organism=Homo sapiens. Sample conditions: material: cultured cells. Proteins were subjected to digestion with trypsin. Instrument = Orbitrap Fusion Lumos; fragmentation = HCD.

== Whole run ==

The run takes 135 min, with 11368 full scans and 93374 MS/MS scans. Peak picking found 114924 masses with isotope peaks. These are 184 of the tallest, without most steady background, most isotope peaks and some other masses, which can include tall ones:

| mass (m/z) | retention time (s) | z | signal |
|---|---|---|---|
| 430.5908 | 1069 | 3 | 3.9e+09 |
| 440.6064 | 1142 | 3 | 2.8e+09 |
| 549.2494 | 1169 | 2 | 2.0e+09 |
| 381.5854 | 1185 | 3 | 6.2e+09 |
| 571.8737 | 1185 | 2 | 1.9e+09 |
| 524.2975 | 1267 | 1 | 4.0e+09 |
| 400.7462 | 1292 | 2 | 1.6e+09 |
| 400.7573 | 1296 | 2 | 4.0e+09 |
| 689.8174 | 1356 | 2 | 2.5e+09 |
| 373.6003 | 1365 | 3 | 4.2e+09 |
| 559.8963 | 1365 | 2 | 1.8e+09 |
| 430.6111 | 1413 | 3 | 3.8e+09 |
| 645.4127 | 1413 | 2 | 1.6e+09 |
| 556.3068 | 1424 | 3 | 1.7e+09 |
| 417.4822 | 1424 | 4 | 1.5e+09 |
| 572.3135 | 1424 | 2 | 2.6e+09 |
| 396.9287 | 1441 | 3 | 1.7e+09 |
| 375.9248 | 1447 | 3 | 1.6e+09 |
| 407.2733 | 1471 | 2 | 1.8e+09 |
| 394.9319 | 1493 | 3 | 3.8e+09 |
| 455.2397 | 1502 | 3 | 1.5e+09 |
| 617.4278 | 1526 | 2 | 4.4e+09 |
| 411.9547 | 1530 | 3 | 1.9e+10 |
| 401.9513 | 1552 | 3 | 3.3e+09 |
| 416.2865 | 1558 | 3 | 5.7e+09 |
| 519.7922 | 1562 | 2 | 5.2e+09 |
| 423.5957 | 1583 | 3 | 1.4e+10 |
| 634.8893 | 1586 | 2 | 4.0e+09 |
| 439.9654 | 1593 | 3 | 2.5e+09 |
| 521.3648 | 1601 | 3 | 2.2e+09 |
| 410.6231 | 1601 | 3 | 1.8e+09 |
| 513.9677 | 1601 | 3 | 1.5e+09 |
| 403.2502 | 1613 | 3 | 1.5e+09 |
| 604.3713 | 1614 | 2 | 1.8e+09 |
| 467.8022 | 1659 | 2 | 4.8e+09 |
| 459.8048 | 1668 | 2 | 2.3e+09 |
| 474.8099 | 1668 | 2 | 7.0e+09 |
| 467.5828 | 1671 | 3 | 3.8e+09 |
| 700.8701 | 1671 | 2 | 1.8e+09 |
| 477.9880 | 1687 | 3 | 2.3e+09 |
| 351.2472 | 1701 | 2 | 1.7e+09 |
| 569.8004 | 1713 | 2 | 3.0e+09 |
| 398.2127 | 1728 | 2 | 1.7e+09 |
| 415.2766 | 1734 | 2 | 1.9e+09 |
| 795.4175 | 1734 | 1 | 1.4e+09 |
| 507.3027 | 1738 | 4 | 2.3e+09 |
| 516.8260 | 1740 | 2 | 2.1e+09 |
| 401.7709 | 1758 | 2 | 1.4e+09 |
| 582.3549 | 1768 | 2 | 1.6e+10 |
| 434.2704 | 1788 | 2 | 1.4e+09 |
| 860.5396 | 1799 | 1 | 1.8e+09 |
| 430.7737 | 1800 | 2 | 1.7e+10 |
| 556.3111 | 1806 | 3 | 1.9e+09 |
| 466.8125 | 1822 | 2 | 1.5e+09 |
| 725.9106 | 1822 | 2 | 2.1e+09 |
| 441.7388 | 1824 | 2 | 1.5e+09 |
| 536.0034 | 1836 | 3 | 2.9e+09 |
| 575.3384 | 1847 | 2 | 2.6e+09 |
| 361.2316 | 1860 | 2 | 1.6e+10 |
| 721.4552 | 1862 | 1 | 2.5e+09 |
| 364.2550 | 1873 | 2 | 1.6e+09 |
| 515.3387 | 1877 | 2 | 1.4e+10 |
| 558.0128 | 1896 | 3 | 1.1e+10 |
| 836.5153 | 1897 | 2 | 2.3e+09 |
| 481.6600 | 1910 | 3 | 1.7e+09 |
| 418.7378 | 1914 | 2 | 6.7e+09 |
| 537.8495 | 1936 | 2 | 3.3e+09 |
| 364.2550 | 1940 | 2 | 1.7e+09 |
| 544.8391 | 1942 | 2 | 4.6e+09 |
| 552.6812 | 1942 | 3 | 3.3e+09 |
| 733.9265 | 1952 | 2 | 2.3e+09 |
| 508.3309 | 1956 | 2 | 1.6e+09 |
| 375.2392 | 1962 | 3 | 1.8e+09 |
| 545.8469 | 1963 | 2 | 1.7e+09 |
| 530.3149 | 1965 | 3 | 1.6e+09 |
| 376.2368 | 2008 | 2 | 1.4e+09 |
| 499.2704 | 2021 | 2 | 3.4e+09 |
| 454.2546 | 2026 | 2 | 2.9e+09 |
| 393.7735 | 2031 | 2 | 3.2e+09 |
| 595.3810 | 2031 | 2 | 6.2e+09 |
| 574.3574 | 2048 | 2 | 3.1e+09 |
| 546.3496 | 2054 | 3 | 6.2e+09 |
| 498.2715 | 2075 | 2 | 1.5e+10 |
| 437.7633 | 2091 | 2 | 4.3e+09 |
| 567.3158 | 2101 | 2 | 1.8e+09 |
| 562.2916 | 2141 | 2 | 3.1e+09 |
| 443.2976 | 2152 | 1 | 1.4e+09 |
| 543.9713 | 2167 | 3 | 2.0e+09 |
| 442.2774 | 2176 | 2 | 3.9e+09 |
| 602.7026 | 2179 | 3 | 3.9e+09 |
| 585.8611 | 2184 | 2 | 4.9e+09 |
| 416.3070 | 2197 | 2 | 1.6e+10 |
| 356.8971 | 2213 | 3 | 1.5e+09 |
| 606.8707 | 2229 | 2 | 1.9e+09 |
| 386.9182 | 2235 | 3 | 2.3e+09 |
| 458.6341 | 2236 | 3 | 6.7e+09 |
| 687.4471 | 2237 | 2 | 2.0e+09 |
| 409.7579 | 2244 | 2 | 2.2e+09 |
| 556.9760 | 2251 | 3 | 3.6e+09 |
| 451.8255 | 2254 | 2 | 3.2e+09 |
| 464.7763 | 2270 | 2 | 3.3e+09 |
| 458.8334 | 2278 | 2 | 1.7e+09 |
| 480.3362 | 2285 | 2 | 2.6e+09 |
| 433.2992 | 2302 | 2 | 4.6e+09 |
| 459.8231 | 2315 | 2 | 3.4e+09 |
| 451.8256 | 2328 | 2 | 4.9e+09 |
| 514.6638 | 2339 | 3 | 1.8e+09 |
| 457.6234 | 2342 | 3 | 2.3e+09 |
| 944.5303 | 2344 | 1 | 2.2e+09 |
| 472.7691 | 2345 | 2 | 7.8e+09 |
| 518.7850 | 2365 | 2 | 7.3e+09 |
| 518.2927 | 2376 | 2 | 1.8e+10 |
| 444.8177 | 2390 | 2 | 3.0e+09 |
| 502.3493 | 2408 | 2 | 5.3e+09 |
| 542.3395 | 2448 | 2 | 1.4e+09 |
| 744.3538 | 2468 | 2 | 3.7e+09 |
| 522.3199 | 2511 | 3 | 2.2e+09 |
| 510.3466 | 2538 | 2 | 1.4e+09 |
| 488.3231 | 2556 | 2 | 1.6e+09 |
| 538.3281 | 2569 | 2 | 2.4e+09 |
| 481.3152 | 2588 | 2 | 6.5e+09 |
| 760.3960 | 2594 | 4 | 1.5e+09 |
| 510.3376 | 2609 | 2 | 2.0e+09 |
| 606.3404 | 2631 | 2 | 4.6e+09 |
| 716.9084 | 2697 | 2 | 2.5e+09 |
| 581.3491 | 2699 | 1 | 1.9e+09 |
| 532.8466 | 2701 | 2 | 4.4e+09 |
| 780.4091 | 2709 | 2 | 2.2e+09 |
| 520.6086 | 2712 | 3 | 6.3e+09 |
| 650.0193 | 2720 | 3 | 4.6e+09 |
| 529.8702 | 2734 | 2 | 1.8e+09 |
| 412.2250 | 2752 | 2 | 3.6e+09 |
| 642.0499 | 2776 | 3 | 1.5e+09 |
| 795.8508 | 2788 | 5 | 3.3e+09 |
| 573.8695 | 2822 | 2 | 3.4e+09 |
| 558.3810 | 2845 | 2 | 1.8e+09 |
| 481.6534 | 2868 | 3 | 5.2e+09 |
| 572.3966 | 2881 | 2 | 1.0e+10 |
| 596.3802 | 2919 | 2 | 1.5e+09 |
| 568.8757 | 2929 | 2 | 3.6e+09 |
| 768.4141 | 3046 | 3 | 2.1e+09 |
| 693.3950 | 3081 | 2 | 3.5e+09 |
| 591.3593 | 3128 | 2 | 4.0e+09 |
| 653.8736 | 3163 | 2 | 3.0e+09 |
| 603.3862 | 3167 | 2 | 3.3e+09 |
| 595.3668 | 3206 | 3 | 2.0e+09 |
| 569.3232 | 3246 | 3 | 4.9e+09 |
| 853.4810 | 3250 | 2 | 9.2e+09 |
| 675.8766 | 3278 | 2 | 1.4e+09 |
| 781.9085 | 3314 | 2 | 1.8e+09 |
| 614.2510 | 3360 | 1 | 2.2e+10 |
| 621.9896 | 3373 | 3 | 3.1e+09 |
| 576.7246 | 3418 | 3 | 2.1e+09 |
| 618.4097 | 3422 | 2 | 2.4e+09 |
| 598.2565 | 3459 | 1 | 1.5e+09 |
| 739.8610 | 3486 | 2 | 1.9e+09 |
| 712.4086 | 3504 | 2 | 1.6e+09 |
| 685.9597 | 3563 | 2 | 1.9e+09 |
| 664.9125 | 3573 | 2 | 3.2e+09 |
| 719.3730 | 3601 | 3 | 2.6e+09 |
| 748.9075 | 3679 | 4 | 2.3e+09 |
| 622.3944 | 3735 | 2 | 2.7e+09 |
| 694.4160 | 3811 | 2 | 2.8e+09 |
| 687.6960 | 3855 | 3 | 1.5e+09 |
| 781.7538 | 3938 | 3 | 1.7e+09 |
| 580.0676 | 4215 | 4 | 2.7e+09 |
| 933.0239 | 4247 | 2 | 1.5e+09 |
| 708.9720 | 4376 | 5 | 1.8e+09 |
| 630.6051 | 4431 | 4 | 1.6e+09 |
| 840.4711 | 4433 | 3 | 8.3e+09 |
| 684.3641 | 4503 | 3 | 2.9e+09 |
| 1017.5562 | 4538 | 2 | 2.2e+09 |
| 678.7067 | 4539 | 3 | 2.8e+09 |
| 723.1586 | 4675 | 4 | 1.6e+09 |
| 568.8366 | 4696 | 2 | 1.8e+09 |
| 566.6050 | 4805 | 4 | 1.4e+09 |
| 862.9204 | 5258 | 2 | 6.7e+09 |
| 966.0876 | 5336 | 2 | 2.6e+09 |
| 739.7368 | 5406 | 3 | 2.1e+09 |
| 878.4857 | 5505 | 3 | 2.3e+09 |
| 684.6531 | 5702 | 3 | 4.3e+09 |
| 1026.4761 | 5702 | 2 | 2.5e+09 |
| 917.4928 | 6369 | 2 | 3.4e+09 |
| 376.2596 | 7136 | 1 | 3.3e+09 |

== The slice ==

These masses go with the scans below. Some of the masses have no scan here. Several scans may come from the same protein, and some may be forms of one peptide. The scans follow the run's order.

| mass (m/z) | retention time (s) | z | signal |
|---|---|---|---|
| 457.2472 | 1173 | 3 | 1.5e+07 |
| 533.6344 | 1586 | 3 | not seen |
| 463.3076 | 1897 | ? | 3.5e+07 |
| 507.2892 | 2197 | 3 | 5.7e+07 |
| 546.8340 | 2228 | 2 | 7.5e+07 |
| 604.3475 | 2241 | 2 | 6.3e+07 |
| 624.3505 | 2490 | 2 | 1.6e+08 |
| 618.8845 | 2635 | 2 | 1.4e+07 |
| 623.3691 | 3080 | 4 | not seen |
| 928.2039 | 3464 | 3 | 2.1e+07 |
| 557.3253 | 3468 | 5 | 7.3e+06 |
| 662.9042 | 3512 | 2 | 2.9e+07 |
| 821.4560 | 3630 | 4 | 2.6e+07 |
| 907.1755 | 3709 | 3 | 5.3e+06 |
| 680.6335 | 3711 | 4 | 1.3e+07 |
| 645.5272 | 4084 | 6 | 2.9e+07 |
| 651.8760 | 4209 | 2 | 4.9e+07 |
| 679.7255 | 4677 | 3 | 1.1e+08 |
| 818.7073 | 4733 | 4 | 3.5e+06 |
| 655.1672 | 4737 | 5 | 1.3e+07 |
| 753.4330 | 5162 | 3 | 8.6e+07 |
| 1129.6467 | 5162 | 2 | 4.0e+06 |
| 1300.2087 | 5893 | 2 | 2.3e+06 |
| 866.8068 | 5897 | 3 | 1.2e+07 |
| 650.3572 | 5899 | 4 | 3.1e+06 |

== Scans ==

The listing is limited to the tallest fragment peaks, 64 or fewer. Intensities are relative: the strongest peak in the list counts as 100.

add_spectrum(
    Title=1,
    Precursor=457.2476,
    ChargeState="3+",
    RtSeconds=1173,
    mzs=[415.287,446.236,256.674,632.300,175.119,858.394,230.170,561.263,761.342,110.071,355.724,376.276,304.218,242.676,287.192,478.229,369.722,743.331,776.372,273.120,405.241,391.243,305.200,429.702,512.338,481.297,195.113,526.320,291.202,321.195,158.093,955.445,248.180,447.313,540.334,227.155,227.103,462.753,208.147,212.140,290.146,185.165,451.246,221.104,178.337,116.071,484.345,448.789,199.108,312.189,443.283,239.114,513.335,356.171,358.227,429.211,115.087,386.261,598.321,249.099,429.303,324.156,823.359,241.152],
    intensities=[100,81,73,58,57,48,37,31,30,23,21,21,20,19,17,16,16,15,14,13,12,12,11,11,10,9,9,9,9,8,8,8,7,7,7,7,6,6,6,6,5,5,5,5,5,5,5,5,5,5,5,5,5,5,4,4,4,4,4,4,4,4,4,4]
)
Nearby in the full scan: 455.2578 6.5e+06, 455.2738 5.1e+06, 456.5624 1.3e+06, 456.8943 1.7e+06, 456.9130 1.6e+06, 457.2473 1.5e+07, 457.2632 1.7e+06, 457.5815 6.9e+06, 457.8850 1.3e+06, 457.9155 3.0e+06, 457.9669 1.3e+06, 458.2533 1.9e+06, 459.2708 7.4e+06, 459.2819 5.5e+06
Annotation:
- y1, 175.119
- y2, 290.146
- y3++, 195.113
- y4, 446.236
- y5, 561.263
- y6, 632.300
- y7, 761.342
- y8, 858.394
- y8++, 429.702
- y9, 955.445
- y9++, 478.229
- b2, 415.287
- b2++, 208.147
- b3, 512.338
- b3++, 256.674
- b4++, 305.200
- b5++, 369.722
- b6++, 405.241
- b7++, 462.753
- y1-NH3, 158.093
- y2-NH3, 273.120
- y4-NH3, 429.211
- y7-H2O, 743.331
- a3, 484.345
- p-H2O+++, 451.246
- internal-PE-CO, 199.108
- internal-PE, 227.103
- internal-PPE, 324.156
- tag ion, 230.170
Interpretation: GK[+229.1629]PPEADGVDR
Assignment confidence: high, 99%

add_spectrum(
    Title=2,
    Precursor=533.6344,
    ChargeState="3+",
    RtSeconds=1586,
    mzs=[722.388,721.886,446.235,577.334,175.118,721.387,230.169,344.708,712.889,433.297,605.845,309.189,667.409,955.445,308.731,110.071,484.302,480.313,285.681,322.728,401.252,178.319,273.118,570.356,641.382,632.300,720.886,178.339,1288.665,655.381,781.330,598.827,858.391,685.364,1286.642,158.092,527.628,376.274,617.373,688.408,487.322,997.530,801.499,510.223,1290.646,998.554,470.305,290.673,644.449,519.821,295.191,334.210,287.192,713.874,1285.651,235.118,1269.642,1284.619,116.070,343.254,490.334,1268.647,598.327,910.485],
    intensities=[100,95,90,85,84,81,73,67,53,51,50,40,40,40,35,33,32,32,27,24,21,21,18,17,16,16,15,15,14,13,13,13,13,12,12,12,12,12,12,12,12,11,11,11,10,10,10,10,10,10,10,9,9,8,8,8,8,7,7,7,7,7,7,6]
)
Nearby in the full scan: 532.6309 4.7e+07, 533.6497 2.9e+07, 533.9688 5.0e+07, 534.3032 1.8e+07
Compared with scan 1, this peptide measures about 229.16 Da heavier. Recurring here: scan 1's y1, y4, y6, y8 and y9. Shifted by that mass, divided by the ion's charge: that scan's b2 to 644.449, b2++ to 322.728, b5++ to 484.302, b6++ to 519.821, b7++ to 577.334.
Annotation:
- y1, 175.118
- y4, 446.235
- y6, 632.300
- y8, 858.391
- y9, 955.445
- b1, 287.192
- b2, 644.449
- b2++, 322.728
- b5++, 484.302
- b6++, 519.821
- b7++, 577.334
- b8++, 605.845
- b9++, 655.381
- b10++, 712.889
- y1-NH3, 158.092
- y2-NH3, 273.118
- p-H2O+++, 527.628
- tag ion, 230.169
Interpretation: [+229.1629]-GK[+229.1629]PPEADGVDR
Assignment confidence: high, 99%

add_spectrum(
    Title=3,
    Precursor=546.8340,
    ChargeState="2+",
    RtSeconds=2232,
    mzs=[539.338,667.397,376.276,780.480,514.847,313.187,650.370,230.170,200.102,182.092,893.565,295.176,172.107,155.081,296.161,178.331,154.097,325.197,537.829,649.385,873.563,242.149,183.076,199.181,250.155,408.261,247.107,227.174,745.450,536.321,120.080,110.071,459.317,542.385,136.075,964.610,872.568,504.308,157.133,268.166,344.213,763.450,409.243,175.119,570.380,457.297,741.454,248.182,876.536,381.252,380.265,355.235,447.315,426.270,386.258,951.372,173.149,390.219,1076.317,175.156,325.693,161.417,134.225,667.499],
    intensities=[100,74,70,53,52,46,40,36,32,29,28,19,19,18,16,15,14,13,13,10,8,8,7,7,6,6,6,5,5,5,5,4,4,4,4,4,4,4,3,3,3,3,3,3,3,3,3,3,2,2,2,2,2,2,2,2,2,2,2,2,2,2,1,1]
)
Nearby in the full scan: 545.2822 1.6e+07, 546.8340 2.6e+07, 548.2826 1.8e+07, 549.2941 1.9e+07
Annotation:
- y1, 376.276
- y2, 539.338
- y3, 667.397
- y4, 780.480
- y5, 893.565
- y6, 964.610
- b2, 200.102
- b3, 313.187
- b4, 426.270
- y3-H2O, 649.385
- y3-NH3, 650.370
- y4-NH3, 763.450
- y5-NH3, 876.536
- b2-H2O, 182.092
- b2-NH3, 183.076
- b3-H2O, 295.176
- b3-NH3, 296.161
- b4-H2O, 408.261
- b4-NH3, 409.243
- b5-H2O, 536.321
- a2, 172.107
- p-H2O++, 537.829
- internal-LL-CO, 199.181
- internal-LL, 227.174
- internal-LQ, 242.149
- internal-LLQ, 355.235
- imm Y, 136.075
- tag ion, 230.170
Interpretation: QALLQYK[+229.1629]
Assignment confidence: high, 99%

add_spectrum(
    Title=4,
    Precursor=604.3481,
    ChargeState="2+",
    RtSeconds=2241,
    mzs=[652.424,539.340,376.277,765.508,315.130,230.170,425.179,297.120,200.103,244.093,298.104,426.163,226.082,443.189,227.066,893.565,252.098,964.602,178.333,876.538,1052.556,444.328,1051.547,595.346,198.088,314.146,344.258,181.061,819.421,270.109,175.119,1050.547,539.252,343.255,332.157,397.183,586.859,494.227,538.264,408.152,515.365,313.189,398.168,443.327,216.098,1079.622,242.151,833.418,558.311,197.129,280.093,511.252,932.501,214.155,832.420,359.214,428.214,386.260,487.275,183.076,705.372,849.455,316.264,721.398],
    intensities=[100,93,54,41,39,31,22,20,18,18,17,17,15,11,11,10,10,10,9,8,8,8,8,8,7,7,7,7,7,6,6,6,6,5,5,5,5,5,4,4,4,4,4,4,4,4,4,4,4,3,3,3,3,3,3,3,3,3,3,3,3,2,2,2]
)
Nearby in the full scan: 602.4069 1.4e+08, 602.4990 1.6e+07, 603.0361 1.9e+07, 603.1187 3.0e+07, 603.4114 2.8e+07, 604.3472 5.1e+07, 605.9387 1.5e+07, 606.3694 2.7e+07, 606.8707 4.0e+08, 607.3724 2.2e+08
Annotation:
- y1, 376.277
- y2, 539.340
- y3, 652.424
- y4, 765.508
- y5, 893.565
- y6, 964.602
- y7, 1079.622
- b2, 244.093
- b3, 315.130
- b4, 443.189
- b7, 832.420
- y5-NH3, 876.538
- b2-H2O, 226.082
- b2-NH3, 227.066
- b3-H2O, 297.120
- b3-NH3, 298.104
- b4-H2O, 425.179
- b4-NH3, 426.163
- b5-H2O, 538.264
- a2, 216.098
- p-H2O++, 595.346
- internal-AQ, 200.103
- internal-QI-CO, 214.155
- internal-QI, 242.151
- internal-AQI, 313.189
- internal-DAQI, 428.214
- tag ion, 230.170
Interpretation: QDAQILYK[+229.1629]
Assignment confidence: high, 99%

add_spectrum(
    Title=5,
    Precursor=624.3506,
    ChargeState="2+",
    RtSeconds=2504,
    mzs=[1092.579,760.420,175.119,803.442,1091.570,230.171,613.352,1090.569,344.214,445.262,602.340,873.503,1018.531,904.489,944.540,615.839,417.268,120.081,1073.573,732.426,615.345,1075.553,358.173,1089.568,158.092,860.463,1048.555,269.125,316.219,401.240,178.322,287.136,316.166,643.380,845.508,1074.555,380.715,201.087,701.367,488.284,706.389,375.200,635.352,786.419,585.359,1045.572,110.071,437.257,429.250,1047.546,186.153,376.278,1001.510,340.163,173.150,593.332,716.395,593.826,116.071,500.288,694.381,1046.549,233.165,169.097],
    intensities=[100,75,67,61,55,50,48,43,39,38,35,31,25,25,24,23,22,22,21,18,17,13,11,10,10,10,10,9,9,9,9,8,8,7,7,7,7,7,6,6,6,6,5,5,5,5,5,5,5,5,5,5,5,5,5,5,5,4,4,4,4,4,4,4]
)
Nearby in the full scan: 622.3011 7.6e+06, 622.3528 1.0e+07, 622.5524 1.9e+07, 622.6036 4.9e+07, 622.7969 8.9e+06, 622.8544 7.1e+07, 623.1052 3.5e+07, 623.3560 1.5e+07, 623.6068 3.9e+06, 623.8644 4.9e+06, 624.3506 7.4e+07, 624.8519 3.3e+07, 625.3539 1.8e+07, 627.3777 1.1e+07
Annotation:
- y1, 175.119
- y3, 375.200
- y4, 488.284
- y5, 635.352
- y6, 706.389
- y7, 803.442
- y8, 904.489
- b1, 344.214
- b2, 445.262
- b4, 613.352
- b5, 760.420
- b6, 873.503
- b7, 944.540
- y1-NH3, 158.092
- y2-NH3, 287.136
- y3-NH3, 358.173
- y7-NH3, 786.419
- a1, 316.219
- a2, 417.268
- a4, 585.359
- a5, 732.426
- a6, 845.508
- p-H2O++, 615.345
- p-NH3++, 615.839
- internal-PA, 169.097
- internal-AE, 201.087
- internal-PAF, 316.166
- internal-PAFL, 429.250
- internal-PAFLA, 500.288
- imm F, 120.081
- tag ion, 230.171
Interpretation: [+229.1629]-NTPAFLAER
Assignment confidence: high, 99%

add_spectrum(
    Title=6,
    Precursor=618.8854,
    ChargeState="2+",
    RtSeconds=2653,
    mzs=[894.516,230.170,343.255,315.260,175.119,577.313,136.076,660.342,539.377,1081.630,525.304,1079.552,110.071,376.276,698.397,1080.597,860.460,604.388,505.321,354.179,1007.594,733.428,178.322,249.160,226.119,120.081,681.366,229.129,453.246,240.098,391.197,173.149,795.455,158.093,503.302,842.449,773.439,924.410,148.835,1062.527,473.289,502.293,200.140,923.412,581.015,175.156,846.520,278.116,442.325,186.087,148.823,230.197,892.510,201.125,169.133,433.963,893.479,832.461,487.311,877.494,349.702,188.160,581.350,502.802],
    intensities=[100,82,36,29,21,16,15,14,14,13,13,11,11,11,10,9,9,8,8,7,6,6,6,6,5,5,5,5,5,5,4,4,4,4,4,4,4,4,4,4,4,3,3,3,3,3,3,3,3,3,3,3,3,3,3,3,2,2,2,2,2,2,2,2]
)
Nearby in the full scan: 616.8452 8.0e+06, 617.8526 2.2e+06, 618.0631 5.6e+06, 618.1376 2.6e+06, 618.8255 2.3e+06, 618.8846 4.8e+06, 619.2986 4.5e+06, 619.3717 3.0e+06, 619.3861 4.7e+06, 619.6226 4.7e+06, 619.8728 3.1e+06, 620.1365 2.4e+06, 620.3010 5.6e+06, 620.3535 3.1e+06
Annotation:
- y1, 175.119
- y4, 473.289
- y6, 698.397
- y6++, 349.702
- y8, 894.516
- b1, 343.255
- b3, 539.377
- y1-NH3, 158.093
- y2-NH3, 229.129
- y6-NH3, 681.366
- y8-NH3, 877.494
- a1, 315.260
- internal-PQQ, 354.179
- internal-VPQQ, 453.246
- tag ion, 230.170
Interpretation: [+229.1629]-IPVPQQVAR
Assignment confidence: fairly high, 95%

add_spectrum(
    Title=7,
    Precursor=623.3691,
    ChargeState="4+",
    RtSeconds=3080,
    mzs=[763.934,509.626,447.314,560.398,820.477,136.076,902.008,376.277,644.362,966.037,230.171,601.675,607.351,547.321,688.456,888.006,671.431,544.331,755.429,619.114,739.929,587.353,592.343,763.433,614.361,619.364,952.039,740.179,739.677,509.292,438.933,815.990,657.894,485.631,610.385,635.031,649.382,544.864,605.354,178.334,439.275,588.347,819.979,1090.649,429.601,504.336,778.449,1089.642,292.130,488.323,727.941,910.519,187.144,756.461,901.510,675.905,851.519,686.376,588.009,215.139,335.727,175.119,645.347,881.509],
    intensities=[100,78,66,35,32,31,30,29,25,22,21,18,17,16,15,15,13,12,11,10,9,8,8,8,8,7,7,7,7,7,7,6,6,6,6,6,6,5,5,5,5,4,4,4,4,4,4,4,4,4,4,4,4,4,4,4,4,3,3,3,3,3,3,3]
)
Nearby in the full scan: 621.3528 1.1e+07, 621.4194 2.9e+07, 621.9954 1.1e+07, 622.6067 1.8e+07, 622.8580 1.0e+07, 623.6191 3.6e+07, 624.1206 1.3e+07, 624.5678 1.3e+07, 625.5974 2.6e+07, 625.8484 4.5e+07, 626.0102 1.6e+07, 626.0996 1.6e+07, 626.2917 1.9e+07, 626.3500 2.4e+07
Annotation:
- y1, 376.277
- y2, 447.314
- y3, 560.398
- y4, 688.456
- y5, 851.519
- y13++, 888.006
- b7++, 657.894
- b7+++, 438.933
- b9++, 763.934
- b9+++, 509.626
- b10++, 820.477
- b10+++, 547.321
- b11++, 902.008
- b11+++, 601.675
- b12++, 966.037
- b12+++, 644.362
- y4-NH3, 671.431
- b7-NH3++, 649.382
- p-NH3++++, 619.114
- internal-YQ, 292.130
- imm Y, 136.076
- tag ion, 230.171
- p-NH3++++ isotope, 619.364
Interpretation: [+229.1629]-EK[+229.1629]LAREEPDIYQIAK[+229.1629]
Assignment confidence: high, 99%

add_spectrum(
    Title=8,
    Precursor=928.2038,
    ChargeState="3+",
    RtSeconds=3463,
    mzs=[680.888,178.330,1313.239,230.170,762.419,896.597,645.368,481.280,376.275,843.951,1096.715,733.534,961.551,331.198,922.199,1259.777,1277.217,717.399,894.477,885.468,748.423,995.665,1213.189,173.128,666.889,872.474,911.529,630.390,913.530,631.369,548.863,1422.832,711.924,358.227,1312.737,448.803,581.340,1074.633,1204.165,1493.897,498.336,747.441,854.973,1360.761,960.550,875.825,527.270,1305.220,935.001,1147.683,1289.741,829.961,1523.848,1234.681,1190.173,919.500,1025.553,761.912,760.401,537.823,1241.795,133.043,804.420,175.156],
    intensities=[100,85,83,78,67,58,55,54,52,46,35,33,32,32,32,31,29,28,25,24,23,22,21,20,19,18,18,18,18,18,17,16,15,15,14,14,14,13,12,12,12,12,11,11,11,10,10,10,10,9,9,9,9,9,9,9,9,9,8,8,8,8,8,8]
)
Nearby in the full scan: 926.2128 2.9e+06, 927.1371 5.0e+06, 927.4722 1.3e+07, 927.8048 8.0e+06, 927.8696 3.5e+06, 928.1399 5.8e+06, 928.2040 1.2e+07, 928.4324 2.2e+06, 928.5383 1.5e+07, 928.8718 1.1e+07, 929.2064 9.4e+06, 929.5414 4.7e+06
Annotation:
- y1, 376.275
- y2, 733.534
- y3, 896.597
- y3++, 448.803
- y4, 995.665
- y4++, 498.336
- y5, 1096.715
- y5++, 548.863
- y6, 1259.777
- y6++, 630.390
- y7, 1422.832
- y7++, 711.924
- y8, 1493.897
- y8++, 747.441
- y11++, 911.529
- y13++, 1147.683
- y14++, 1213.189
- b1, 358.227
- b4, 961.551
- b4++, 481.280
- b5, 1074.633
- b5++, 537.823
- b6++, 581.340
- b7, 1289.741
- b7++, 645.368
- b8, 1360.761
- b8++, 680.888
- b9, 1523.848
- b9++, 762.419
- b10++, 843.951
- b11++, 894.477
- b13++, 1025.553
- b14++, 1204.165
- b11-H2O++, 885.468
- b12-H2O++, 935.001
- p-H2O+++, 922.199
- tag ion, 230.170
Interpretation: [+229.1629]-QMK[+229.1629]DISQAYYTVYK[+229.1629]K[+229.1629]
Assignment confidence: high, 99%

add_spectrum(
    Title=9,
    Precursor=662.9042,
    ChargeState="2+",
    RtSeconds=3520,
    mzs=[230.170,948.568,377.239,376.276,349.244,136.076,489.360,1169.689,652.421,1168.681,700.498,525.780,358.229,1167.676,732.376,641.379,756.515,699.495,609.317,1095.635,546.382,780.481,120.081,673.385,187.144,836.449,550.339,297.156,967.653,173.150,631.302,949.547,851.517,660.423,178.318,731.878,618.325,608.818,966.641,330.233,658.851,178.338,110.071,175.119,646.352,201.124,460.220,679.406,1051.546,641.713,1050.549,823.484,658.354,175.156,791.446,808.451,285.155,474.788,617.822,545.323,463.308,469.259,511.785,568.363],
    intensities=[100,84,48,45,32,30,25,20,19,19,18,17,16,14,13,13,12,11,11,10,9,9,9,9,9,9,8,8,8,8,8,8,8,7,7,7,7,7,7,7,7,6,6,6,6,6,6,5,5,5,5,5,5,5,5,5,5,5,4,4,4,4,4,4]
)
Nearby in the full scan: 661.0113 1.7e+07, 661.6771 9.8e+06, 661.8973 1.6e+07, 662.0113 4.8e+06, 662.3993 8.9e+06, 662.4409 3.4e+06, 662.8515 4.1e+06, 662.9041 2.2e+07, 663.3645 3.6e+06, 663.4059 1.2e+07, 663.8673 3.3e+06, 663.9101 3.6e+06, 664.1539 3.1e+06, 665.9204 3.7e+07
Annotation:
- y1, 376.276
- y2, 489.360
- y3, 652.421
- y4, 780.481
- y5, 851.517
- y6, 948.568
- y6++, 474.788
- b1, 377.239
- b3, 545.323
- b4, 673.385
- b5, 836.449
- a1, 349.244
- a5, 808.451
- internal-PAQ, 297.156
- internal-PAQY, 460.220
- imm F, 120.081
- imm Y, 136.076
- tag ion, 230.170
Interpretation: [+229.1629]-FPAQYLK[+229.1629]
Assignment confidence: high, 99%

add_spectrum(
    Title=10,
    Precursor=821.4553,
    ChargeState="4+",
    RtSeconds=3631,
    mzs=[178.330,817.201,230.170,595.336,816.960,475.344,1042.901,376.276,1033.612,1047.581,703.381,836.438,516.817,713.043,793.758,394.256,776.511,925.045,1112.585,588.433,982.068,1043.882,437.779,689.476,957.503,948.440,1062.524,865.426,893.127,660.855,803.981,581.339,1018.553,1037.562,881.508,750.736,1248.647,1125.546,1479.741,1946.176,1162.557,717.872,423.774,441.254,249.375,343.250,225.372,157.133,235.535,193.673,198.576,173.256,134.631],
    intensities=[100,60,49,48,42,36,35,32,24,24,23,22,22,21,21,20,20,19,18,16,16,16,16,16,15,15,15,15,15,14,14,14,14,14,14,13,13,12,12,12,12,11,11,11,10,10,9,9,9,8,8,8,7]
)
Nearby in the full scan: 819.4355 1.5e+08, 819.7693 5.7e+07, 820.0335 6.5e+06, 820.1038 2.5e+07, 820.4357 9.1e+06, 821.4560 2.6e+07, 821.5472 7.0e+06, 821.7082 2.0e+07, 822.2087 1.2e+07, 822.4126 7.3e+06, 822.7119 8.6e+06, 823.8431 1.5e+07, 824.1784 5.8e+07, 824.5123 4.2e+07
Annotation:
- y1, 376.276
- y2, 475.344
- y3, 588.433
- y4, 689.476
- y5, 776.511
- y7, 1033.612
- y11++, 881.508
- y12++, 925.045
- y13++, 982.068
- y14++, 1047.581
- y17++, 1248.647
- b3++, 394.256
- b4++, 437.779
- b6++, 595.336
- b7++, 660.855
- b8++, 717.872
- b12+++, 713.043
- b13+++, 750.736
- b14+++, 793.758
- b15+++, 836.438
- p-H2O++++, 816.960
- p-NH3++++, 817.201
- internal-SEEK[+229.1629], 703.381
- tag ion, 230.170
Interpretation: [+229.1629]-AK[+229.1629]ESWEMNSEEK[+229.1629]LEQSTIVK[+229.1629]
Assignment confidence: high, 99%

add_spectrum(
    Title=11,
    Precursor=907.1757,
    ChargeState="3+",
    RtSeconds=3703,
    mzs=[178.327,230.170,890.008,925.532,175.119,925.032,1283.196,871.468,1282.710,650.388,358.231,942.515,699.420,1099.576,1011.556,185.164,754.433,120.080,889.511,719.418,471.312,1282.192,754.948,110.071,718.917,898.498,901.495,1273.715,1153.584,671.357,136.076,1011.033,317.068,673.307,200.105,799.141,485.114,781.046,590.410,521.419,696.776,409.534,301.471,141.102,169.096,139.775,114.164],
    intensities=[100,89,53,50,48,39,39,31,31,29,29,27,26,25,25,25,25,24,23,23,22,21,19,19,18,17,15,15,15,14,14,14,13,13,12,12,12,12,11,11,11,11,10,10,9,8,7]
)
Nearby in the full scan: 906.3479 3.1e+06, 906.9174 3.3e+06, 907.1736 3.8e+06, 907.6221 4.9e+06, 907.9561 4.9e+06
Annotation:
- y1, 175.119
- y6, 671.357
- y8, 871.468
- y10, 1099.576
- y14++, 889.511
- y16++, 1011.033
- b1, 358.231
- b2, 471.312
- b4, 699.420
- b6, 942.515
- b7++, 650.388
- b8++, 718.917
- b9++, 754.433
- b12++, 925.032
- p-NH3+++, 901.495
- imm H, 110.071
- tag ion, 230.170
- b8++ isotope, 719.418
- b12++ isotope, 925.532
Interpretation: [+229.1629]-QIIDQDK[+229.1629]HALLDVTPNAVDR
Assignment confidence: high, 99%

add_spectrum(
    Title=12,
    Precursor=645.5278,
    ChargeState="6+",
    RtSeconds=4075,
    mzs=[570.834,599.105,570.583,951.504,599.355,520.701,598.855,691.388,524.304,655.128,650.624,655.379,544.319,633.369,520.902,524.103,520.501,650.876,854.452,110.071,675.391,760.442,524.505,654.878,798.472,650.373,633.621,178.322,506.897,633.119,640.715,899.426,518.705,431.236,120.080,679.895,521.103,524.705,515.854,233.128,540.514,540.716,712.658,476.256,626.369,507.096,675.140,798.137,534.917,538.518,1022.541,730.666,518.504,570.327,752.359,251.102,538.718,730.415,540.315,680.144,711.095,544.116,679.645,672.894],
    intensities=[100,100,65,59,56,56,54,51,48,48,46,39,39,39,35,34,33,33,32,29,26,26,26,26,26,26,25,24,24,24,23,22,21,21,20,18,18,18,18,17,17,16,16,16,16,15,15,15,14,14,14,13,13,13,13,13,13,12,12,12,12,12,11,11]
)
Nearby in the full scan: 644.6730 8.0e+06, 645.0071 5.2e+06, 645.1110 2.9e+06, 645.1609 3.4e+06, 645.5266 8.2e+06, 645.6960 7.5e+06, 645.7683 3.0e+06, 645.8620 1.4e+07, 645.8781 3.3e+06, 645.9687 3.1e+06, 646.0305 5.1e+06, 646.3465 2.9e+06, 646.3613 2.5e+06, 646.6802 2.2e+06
Annotation:
- y3, 431.236
- y4, 544.319
- y5, 691.388
- y6, 854.452
- y7, 951.504
- y7++, 476.256
- y8, 1022.541
- b14+++, 760.442
- b15+++, 798.137
- imm H, 110.071
- imm F, 120.080
- b15+++ isotope, 798.472
Interpretation: [+229.1629]-K[+229.1629]EPAWRPSGIPEK[+229.1629]DLHSVMAPYFLQQR
Assignment confidence: fairly high, 90%

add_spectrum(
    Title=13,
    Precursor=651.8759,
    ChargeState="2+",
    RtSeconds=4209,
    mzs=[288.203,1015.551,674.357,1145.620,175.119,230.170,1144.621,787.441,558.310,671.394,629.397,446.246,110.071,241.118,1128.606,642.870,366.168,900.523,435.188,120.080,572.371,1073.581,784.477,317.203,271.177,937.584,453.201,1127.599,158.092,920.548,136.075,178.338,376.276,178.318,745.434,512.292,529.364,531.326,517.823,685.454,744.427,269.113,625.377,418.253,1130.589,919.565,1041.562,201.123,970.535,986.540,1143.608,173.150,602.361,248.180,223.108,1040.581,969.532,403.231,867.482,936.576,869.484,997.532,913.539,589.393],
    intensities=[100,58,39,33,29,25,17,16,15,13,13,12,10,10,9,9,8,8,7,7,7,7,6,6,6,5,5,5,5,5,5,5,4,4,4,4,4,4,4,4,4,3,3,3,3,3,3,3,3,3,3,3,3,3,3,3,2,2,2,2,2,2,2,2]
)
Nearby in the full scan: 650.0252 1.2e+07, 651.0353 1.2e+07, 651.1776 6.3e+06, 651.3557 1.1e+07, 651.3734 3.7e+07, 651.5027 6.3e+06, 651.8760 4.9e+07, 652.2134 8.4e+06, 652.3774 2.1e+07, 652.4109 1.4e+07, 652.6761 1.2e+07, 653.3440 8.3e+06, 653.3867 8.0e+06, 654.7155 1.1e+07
Annotation:
- y1, 175.119
- y2, 288.203
- y3, 403.231
- y5, 629.397
- y6, 744.427
- b1, 317.203
- b2, 446.246
- b4, 674.357
- b5, 787.441
- b6, 900.523
- b7, 1015.551
- y1-NH3, 158.092
- y2-NH3, 271.177
- y8-NH3, 969.532
- b7-H2O, 997.532
- a2, 418.253
- p-H2O++, 642.870
- tag ion, 230.170
- y8-NH3 isotope, 970.535
Interpretation: [+229.1629]-SEIDLLDIR
Assignment confidence: high, 99%

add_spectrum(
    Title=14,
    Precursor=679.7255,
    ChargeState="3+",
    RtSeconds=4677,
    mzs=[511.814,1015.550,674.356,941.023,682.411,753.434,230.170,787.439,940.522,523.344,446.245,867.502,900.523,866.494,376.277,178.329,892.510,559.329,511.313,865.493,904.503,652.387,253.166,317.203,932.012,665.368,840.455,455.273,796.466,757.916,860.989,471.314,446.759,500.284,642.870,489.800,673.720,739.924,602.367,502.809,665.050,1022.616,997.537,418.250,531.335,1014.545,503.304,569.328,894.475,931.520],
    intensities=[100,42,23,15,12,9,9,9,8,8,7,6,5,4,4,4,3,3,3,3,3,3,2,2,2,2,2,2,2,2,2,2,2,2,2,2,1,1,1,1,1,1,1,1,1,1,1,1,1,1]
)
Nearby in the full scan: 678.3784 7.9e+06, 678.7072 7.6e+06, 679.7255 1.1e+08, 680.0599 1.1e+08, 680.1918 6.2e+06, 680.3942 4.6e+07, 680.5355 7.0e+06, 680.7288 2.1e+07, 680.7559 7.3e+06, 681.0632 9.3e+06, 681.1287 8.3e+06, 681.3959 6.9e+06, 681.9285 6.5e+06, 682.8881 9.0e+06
Relative to scan 13, the neutral mass is about 734.42 Da heavier. The peaks in common include scan 13's b1, b2, b4, b5, b6 and b7. Shifted by that mass: that scan's y2 to 1022.616 (y6 here).
Annotation:
- y1, 376.277
- y2, 523.344
- y3, 652.387
- y4, 753.434
- y5++, 455.273
- y6, 1022.616
- y6++, 511.814
- y7++, 569.328
- y9++, 682.411
- y10++, 739.924
- y11++, 796.466
- y12++, 860.989
- b1, 317.203
- b2, 446.245
- b3, 559.329
- b4, 674.356
- b5, 787.439
- b6, 900.523
- b7, 1015.550
- b9++, 642.870
- b11++, 757.916
- y5-NH3, 892.510
- y5-NH3++, 446.759
- y6-H2O++, 502.809
- y6-NH3++, 503.304
- b7-H2O, 997.537
- a2, 418.250
- a3, 531.335
- p-H2O+++, 673.720
- internal-IRTE, 500.284
- tag ion, 230.170
Interpretation: [+229.1629]-SEIDLLDIRTEFK[+229.1629]
Assignment confidence: high, 99%

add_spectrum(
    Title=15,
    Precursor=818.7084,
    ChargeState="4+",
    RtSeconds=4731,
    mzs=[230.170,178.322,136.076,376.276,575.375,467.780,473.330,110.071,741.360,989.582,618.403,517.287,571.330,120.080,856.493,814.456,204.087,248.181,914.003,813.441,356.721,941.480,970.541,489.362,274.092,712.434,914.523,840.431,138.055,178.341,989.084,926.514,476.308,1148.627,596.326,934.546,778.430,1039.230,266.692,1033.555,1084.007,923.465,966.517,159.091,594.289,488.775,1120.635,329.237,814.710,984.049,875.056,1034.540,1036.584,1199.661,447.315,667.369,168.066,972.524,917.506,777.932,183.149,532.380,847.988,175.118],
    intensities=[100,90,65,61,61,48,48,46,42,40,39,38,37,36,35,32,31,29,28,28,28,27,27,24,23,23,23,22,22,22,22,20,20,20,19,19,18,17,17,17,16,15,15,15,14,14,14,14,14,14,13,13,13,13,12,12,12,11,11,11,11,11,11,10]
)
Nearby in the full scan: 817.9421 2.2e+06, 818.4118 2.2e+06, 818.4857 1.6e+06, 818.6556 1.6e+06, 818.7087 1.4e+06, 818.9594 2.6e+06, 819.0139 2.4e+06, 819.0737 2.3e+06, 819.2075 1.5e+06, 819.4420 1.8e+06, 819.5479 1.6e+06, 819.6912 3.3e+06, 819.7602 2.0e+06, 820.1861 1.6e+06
Annotation:
- y1, 376.276
- y2, 532.380
- y2++, 266.692
- y6, 934.546
- y6++, 467.780
- y11++, 856.493
- y11+++, 571.330
- y12++, 914.003
- y13++, 970.541
- y16++, 1148.627
- b1, 329.237
- b2, 476.308
- b3, 575.375
- b4, 712.434
- b4++, 356.721
- b6++, 488.775
- b7, 1033.555
- b7++, 517.287
- y11-NH3++, 847.988
- p-NH3++++, 814.456
- imm H, 110.071
- imm F, 120.080
- imm Y, 136.076
- imm W, 159.091
- tag ion, 230.170
- p-NH3++++ isotope, 814.710
Interpretation: [+229.1629]-VFVHYTGWLLDGTK[+229.1629]FDSSLDRK[+229.1629]
Assignment confidence: high, 99%

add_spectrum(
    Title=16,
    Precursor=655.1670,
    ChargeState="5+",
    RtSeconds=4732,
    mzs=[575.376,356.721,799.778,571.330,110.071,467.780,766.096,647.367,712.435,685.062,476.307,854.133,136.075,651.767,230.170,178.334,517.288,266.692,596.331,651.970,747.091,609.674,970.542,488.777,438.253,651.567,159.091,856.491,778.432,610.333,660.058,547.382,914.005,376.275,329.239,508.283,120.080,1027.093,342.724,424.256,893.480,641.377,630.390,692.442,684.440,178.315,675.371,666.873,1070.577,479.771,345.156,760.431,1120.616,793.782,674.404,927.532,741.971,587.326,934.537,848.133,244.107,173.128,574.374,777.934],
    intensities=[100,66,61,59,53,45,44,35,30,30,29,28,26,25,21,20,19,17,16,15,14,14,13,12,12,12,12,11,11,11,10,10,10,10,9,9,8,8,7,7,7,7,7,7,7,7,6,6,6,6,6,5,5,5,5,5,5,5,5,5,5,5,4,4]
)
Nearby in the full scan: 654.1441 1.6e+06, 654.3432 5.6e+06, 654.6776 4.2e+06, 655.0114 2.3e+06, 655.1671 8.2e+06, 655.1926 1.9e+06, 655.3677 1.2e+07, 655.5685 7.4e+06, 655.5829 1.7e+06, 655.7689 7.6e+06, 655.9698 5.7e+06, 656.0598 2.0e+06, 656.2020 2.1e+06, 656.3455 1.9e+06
Same neutral mass as scan 15, at another charge and at about the same time. Shared peaks include that scan's b7++, y1, y2++, y6++, y11++, y11+++, y12++ and y13++.
Annotation:
- y1, 376.275
- y2++, 266.692
- y6++, 467.780
- y11++, 856.491
- y11+++, 571.330
- y12++, 914.005
- y12+++, 609.674
- y13++, 970.542
- y13+++, 647.367
- y14++, 1027.093
- y14+++, 685.062
- y15+++, 747.091
- y16+++, 766.096
- y17+++, 799.778
- y18+++, 854.133
- b1, 329.239
- b2, 476.307
- b3, 575.376
- b4, 712.435
- b4++, 356.721
- b5++, 438.253
- b6++, 488.777
- b7++, 517.288
- b8++, 610.333
- b9++, 666.873
- b6-H2O++, 479.771
- b7-H2O++, 508.283
- a3, 547.382
- a4, 684.440
- p-H2O^5, 651.567
- p-NH3^5, 651.767
- internal-GW, 244.107
- internal-TGW, 345.156
- imm H, 110.071
- imm F, 120.080
- imm Y, 136.075
- imm W, 159.091
- tag ion, 230.170
- p-NH3^5 isotope, 651.970
Interpretation: [+229.1629]-VFVHYTGWLLDGTK[+229.1629]FDSSLDRK[+229.1629]
Assignment confidence: high, 99%

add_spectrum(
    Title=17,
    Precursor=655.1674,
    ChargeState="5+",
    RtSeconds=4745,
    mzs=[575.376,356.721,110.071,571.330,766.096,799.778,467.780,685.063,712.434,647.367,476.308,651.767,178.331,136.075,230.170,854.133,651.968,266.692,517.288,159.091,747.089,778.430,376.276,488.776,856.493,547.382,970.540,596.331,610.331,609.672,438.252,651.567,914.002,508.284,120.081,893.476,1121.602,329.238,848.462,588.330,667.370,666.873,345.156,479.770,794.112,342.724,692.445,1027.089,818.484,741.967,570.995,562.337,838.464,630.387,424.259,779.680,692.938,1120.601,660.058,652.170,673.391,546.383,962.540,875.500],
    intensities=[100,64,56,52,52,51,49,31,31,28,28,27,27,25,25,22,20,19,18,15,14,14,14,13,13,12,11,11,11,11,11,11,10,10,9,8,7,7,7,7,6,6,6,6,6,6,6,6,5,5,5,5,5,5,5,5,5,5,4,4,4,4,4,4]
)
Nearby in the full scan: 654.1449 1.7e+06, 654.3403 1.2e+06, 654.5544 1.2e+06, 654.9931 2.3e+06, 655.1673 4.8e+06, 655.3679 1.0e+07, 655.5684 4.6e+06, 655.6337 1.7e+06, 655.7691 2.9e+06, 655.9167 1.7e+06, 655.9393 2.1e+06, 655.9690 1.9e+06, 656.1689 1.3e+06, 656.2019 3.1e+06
Same precursor as scan 16 and at about the same time. Shared peaks include that scan's y13++, y13+++, y14++, y14+++, y15+++, y16+++, y17+++ and y18+++.
Annotation:
- y1, 376.276
- y2++, 266.692
- y5++, 424.259
- y6++, 467.780
- y11++, 856.493
- y11+++, 571.330
- y12++, 914.002
- y12+++, 609.672
- y13++, 970.540
- y13+++, 647.367
- y14++, 1027.089
- y14+++, 685.063
- y15+++, 747.089
- y16+++, 766.096
- y17+++, 799.778
- y18+++, 854.133
- b1, 329.238
- b2, 476.308
- b3, 575.376
- b4, 712.434
- b4++, 356.721
- b5, 875.500
- b5++, 438.252
- b6++, 488.776
- b7++, 517.288
- b8++, 610.331
- b9++, 666.873
- b6-H2O++, 479.770
- b7-H2O++, 508.284
- a3, 547.382
- p-H2O^5, 651.567
- p-NH3^5, 651.767
- internal-TGW, 345.156
- imm H, 110.071
- imm F, 120.081
- imm Y, 136.075
- imm W, 159.091
- tag ion, 230.170
- p-NH3^5 isotope, 651.968
- p-NH3^5 2nd isotope, 652.170
- b9++ isotope, 667.370
Interpretation: [+229.1629]-VFVHYTGWLLDGTK[+229.1629]FDSSLDRK[+229.1629]
Assignment confidence: high, 99%

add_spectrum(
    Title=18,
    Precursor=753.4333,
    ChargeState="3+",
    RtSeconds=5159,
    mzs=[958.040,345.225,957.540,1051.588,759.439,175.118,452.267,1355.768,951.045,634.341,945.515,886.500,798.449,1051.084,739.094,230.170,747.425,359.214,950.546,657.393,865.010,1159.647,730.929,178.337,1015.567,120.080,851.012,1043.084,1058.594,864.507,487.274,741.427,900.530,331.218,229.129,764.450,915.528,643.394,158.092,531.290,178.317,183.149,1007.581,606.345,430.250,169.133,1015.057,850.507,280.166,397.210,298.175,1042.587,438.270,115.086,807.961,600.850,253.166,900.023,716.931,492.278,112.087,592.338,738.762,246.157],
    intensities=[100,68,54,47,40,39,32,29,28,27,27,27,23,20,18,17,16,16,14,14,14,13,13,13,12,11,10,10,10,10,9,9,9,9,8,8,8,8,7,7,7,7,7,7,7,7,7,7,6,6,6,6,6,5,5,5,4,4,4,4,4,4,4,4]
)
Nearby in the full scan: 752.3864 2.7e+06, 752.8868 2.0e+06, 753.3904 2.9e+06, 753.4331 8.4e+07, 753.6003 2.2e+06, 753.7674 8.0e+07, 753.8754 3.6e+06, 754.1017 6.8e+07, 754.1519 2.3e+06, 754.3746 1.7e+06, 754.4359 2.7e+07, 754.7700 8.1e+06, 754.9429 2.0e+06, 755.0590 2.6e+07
Annotation:
- y1, 175.118
- y2, 246.157
- y3, 345.225
- y5, 531.290
- y7, 741.427
- y8, 798.449
- y9, 945.515
- y10, 1058.594
- y11, 1159.647
- y13, 1355.768
- y18++, 950.546
- b1, 359.214
- b2, 430.250
- b3, 487.274
- b4, 634.341
- b5, 747.425
- b6++, 452.267
- b9++, 600.850
- b10++, 657.393
- b11++, 730.929
- b12++, 759.439
- b13++, 807.961
- b14++, 864.507
- b15++, 900.023
- b16++, 957.540
- b18++, 1042.587
- y1-NH3, 158.092
- y2-NH3, 229.129
- b7-NH3++, 492.278
- b9-NH3++, 592.338
- a1, 331.218
- a4, 606.345
- internal-PVT-H2O, 280.166
- internal-PVT, 298.175
- internal-PIAD, 397.210
- imm R-NH3, 112.087
- imm F, 120.080
- tag ion, 230.170
- b14++ isotope, 865.010
- y18++ isotope, 951.045
- b16++ isotope, 958.040
- b18++ isotope, 1043.084
Interpretation: [+229.1629]-EAGFLRPVTIFGPIADVAR
Assignment confidence: high, 99%

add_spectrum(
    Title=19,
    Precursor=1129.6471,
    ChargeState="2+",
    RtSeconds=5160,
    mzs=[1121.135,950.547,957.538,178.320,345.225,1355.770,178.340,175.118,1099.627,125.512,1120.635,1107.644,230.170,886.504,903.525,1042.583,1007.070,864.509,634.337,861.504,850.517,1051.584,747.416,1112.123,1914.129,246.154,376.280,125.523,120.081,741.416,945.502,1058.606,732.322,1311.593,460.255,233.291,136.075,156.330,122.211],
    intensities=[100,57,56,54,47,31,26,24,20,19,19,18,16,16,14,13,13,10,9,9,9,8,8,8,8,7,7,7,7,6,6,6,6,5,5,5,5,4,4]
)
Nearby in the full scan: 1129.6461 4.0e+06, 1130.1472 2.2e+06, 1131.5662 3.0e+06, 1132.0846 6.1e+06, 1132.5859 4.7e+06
Same neutral mass as scan 18, at another charge and at about the same time. Recurring here: that scan's y1, y2, y3, y7, y9, y10, y13 and y18++.
Annotation:
- y1, 175.118
- y2, 246.154
- y3, 345.225
- y4, 460.255
- y7, 741.416
- y9, 945.502
- y10, 1058.606
- y13, 1355.770
- y16++, 886.504
- y18++, 950.547
- b4, 634.337
- b5, 747.416
- b6, 903.525
- b8, 1099.627
- b14++, 864.509
- b16++, 957.538
- b17++, 1007.070
- b18++, 1042.583
- p-H2O++, 1120.635
- p-NH3++, 1121.135
- imm F, 120.081
- tag ion, 230.170
Interpretation: [+229.1629]-EAGFLRPVTIFGPIADVAR
Assignment confidence: high, 99%

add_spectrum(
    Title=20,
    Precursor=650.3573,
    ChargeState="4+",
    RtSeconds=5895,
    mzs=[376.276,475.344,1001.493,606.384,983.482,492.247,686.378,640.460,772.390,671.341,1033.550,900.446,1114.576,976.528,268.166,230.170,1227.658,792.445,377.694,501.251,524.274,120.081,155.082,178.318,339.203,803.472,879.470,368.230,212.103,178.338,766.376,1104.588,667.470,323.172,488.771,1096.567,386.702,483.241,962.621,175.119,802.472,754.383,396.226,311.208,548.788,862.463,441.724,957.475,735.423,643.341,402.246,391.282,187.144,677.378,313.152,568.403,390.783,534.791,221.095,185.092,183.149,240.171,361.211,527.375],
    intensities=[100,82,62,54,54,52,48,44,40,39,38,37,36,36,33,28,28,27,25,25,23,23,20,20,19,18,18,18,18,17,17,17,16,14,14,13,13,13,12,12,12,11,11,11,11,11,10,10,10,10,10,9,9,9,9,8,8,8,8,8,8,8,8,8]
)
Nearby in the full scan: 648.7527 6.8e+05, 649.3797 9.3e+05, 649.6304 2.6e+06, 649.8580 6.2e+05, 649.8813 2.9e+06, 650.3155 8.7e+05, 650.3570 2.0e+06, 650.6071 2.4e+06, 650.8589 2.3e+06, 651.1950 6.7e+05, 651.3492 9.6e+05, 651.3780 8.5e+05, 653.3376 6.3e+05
Annotation:
- y1, 376.276
- y2, 475.344
- y3, 606.384
- y4, 735.423
- y5, 792.445
- y6, 879.470
- y7, 976.528
- y7++, 488.771
- y8, 1033.550
- y9, 1104.588
- y12++, 686.378
- b1, 361.211
- b2, 524.274
- b3, 671.341
- b4, 772.390
- b5, 900.446
- b6, 1001.493
- b7, 1114.576
- b8, 1227.658
- y6-NH3, 862.463
- y12-H2O++, 677.378
- b4-H2O, 754.383
- b6-H2O, 983.482
- b7-H2O, 1096.567
- a3, 643.341
- internal-PG, 155.082
- internal-PS, 185.092
- internal-LPG, 268.166
- internal-AGPS, 313.152
- internal-PGLA, 339.203
- internal-PGLAG, 396.226
- imm F, 120.081
- tag ion, 230.170
Interpretation: [+229.1629]-MYFTQTLLPGLAGPSGEMVK[+229.1629]
Assignment confidence: high, 99%

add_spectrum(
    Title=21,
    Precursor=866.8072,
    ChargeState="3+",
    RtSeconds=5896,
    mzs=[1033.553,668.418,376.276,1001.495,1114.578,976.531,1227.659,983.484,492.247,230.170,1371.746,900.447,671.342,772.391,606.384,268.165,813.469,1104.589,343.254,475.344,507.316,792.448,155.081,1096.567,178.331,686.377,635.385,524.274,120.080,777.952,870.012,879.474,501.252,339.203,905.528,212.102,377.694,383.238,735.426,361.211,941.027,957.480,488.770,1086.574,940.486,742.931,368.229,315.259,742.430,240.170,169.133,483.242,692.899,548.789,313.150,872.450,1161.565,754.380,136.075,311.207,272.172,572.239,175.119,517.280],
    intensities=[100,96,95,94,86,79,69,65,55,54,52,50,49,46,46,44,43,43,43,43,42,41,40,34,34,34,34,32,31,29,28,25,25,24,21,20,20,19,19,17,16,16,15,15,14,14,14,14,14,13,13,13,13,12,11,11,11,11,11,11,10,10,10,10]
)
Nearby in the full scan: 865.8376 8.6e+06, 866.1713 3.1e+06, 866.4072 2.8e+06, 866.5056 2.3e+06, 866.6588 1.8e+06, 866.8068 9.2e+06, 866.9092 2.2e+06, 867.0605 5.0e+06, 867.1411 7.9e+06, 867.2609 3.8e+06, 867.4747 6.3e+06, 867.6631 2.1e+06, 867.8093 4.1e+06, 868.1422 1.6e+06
Same neutral mass as scan 20, at another charge and at about the same time. The peaks in common include scan 20's y4, y5, y6, y7, y7++, y8, y9 and y12++.
Annotation:
- y1, 376.276
- y2, 475.344
- y3, 606.384
- y4, 735.426
- y5, 792.448
- y6, 879.474
- y7, 976.531
- y7++, 488.770
- y8, 1033.553
- y8++, 517.280
- y9, 1104.589
- y12, 1371.746
- y12++, 686.377
- b1, 361.211
- b2, 524.274
- b3, 671.342
- b4, 772.391
- b5, 900.447
- b6, 1001.495
- b7, 1114.578
- b8, 1227.659
- y9-H2O, 1086.574
- b4-H2O, 754.380
- b6-H2O, 983.484
- b7-H2O, 1096.567
- a5, 872.450
- internal-PG, 155.081
- internal-LPG, 268.165
- internal-AGPS, 313.150
- internal-PGLA, 339.203
- imm F, 120.080
- imm Y, 136.075
- tag ion, 230.170
Interpretation: [+229.1629]-MYFTQTLLPGLAGPSGEMVK[+229.1629]
Assignment confidence: high, 99%

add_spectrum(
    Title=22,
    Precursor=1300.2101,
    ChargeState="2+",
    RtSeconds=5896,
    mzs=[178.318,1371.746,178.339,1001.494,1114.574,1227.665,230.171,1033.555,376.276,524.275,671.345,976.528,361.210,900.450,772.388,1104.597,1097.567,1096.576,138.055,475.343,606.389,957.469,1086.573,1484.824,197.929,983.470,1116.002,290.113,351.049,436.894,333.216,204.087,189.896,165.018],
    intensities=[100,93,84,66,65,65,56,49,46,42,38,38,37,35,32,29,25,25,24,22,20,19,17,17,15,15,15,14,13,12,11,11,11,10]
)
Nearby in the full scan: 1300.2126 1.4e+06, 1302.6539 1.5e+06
Annotation:
- y1, 376.276
- y2, 475.343
- y3, 606.389
- y7, 976.528
- y8, 1033.555
- y9, 1104.597
- y12, 1371.746
- y13, 1484.824
- b1, 361.210
- b2, 524.275
- b3, 671.345
- b4, 772.388
- b5, 900.450
- b6, 1001.494
- b7, 1114.574
- b8, 1227.665
- y9-H2O, 1086.573
- b7-H2O, 1096.576
- b7-NH3, 1097.567
- a1, 333.216
- tag ion, 230.171
Interpretation: [+229.1629]-MYFTQTLLPGLAGPSGEMVK[+229.1629] as its M+1 isotope
Assignment confidence: high, 99%

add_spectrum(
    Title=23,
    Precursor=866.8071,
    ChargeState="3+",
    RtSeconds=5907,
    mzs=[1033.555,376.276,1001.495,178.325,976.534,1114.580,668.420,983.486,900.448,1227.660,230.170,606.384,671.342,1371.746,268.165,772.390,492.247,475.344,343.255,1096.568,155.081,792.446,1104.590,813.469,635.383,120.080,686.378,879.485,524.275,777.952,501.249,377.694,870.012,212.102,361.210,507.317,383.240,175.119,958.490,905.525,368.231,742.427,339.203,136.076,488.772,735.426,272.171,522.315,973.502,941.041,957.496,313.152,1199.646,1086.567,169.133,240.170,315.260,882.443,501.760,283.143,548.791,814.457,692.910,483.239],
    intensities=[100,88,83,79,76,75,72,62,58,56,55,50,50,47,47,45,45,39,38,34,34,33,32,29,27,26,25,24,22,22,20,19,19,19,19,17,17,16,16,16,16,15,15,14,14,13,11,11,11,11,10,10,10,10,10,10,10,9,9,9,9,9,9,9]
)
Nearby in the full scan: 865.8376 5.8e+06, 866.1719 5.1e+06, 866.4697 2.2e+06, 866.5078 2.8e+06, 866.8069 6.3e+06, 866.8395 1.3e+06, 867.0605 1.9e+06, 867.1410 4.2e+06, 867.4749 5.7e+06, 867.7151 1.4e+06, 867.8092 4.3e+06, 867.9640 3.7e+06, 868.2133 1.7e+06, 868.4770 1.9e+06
The same precursor as scan 21 and at about the same time. Recurring here: that scan's y5, y6, y7, y7++, y8, y9, y12 and y12++.
Annotation:
- y1, 376.276
- y2, 475.344
- y3, 606.384
- y4, 735.426
- y5, 792.446
- y6, 879.485
- y7, 976.534
- y7++, 488.772
- y8, 1033.555
- y9, 1104.590
- y12, 1371.746
- y12++, 686.378
- b1, 361.210
- b2, 524.275
- b3, 671.342
- b4, 772.390
- b5, 900.448
- b6, 1001.495
- b7, 1114.580
- b8, 1227.660
- b5-H2O, 882.443
- b6-H2O, 983.486
- b7-H2O, 1096.568
- a6, 973.502
- internal-PG, 155.081
- internal-LPG, 268.165
- internal-AGPS, 313.152
- internal-PGLA, 339.203
- imm F, 120.080
- imm Y, 136.076
- tag ion, 230.170
Interpretation: [+229.1629]-MYFTQTLLPGLAGPSGEMVK[+229.1629]
Assignment confidence: high, 99%

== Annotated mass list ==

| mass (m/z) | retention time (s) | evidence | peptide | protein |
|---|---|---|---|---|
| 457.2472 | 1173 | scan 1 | GK[+229.1629]PPEADGVDR | TJP1 |
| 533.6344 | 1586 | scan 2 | [+229.1629]-GK[+229.1629]PPEADGVDR | TJP1 |
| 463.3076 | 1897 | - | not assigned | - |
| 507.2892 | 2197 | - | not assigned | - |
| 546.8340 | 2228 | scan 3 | QALLQYK[+229.1629] | FKBP4 |
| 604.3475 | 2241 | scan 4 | QDAQILYK[+229.1629] | ANXA3 |
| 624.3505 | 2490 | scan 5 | [+229.1629]-NTPAFLAER | ANXA3 |
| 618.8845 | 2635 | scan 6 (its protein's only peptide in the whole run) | [+229.1629]-IPVPQQVAR | LARS2 (rests on one peptide) |
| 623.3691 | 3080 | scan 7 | [+229.1629]-EK[+229.1629]LAREEPDIYQIAK[+229.1629] | TJP1 |
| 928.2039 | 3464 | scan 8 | [+229.1629]-QMK[+229.1629]DISQAYYTVYK[+229.1629]K[+229.1629] | ANXA3 |
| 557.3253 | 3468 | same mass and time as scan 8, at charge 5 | [+229.1629]-QMK[+229.1629]DISQAYYTVYK[+229.1629]K[+229.1629] | ANXA3 |
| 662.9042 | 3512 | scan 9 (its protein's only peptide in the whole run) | [+229.1629]-FPAQYLK[+229.1629] | SKIC2 (rests on one peptide) |
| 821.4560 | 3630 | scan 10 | [+229.1629]-AK[+229.1629]ESWEMNSEEK[+229.1629]LEQSTIVK[+229.1629] | FKBP4 |
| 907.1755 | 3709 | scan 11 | [+229.1629]-QIIDQDK[+229.1629]HALLDVTPNAVDR | TJP1 |
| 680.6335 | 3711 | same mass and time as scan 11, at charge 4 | [+229.1629]-QIIDQDK[+229.1629]HALLDVTPNAVDR | TJP1 |
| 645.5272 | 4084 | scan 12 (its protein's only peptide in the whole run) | [+229.1629]-K[+229.1629]EPAWRPSGIPEK[+229.1629]DLHSVMAPYFLQQR | PMF1 (rests on one peptide) |
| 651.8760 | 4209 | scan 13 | [+229.1629]-SEIDLLDIR | ANXA3 |
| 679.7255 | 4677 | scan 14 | [+229.1629]-SEIDLLDIRTEFK[+229.1629] | ANXA3 |
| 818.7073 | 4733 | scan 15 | [+229.1629]-VFVHYTGWLLDGTK[+229.1629]FDSSLDRK[+229.1629] | FKBP4 |
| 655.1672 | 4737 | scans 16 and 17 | [+229.1629]-VFVHYTGWLLDGTK[+229.1629]FDSSLDRK[+229.1629] | FKBP4 |
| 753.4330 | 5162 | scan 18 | [+229.1629]-EAGFLRPVTIFGPIADVAR | TJP1 |
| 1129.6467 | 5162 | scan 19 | [+229.1629]-EAGFLRPVTIFGPIADVAR | TJP1 |
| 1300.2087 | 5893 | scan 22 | [+229.1629]-MYFTQTLLPGLAGPSGEMVK[+229.1629] as its M+1 isotope | MLH1 |
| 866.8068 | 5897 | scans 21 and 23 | [+229.1629]-MYFTQTLLPGLAGPSGEMVK[+229.1629] | MLH1 |
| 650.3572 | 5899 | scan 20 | [+229.1629]-MYFTQTLLPGLAGPSGEMVK[+229.1629] | MLH1 |

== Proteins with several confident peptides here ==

- Scans 1, 2, 7, 11, 18 and 19: 4 peptides of Tight junction protein 1 (TJP1, Q07157). These scans cover residues 640-673, 696-715 and 1402-1412 of its 1748 residues.
- Scans 3, 10, 15, 16 and 17: 3 peptides of Peptidyl-prolyl cis-trans isomerase FKBP4 (FKBP4, Q02790). These scans cover residues 53-74, 255-274 and 288-294 of its 459 residues.
- Scans 4, 5, 8, 13 and 14: 5 peptides of Annexin A3 (ANXA3, P12429). These scans cover residues 124-138, 177-184, 249-257 and 280-292 of its 323 residues.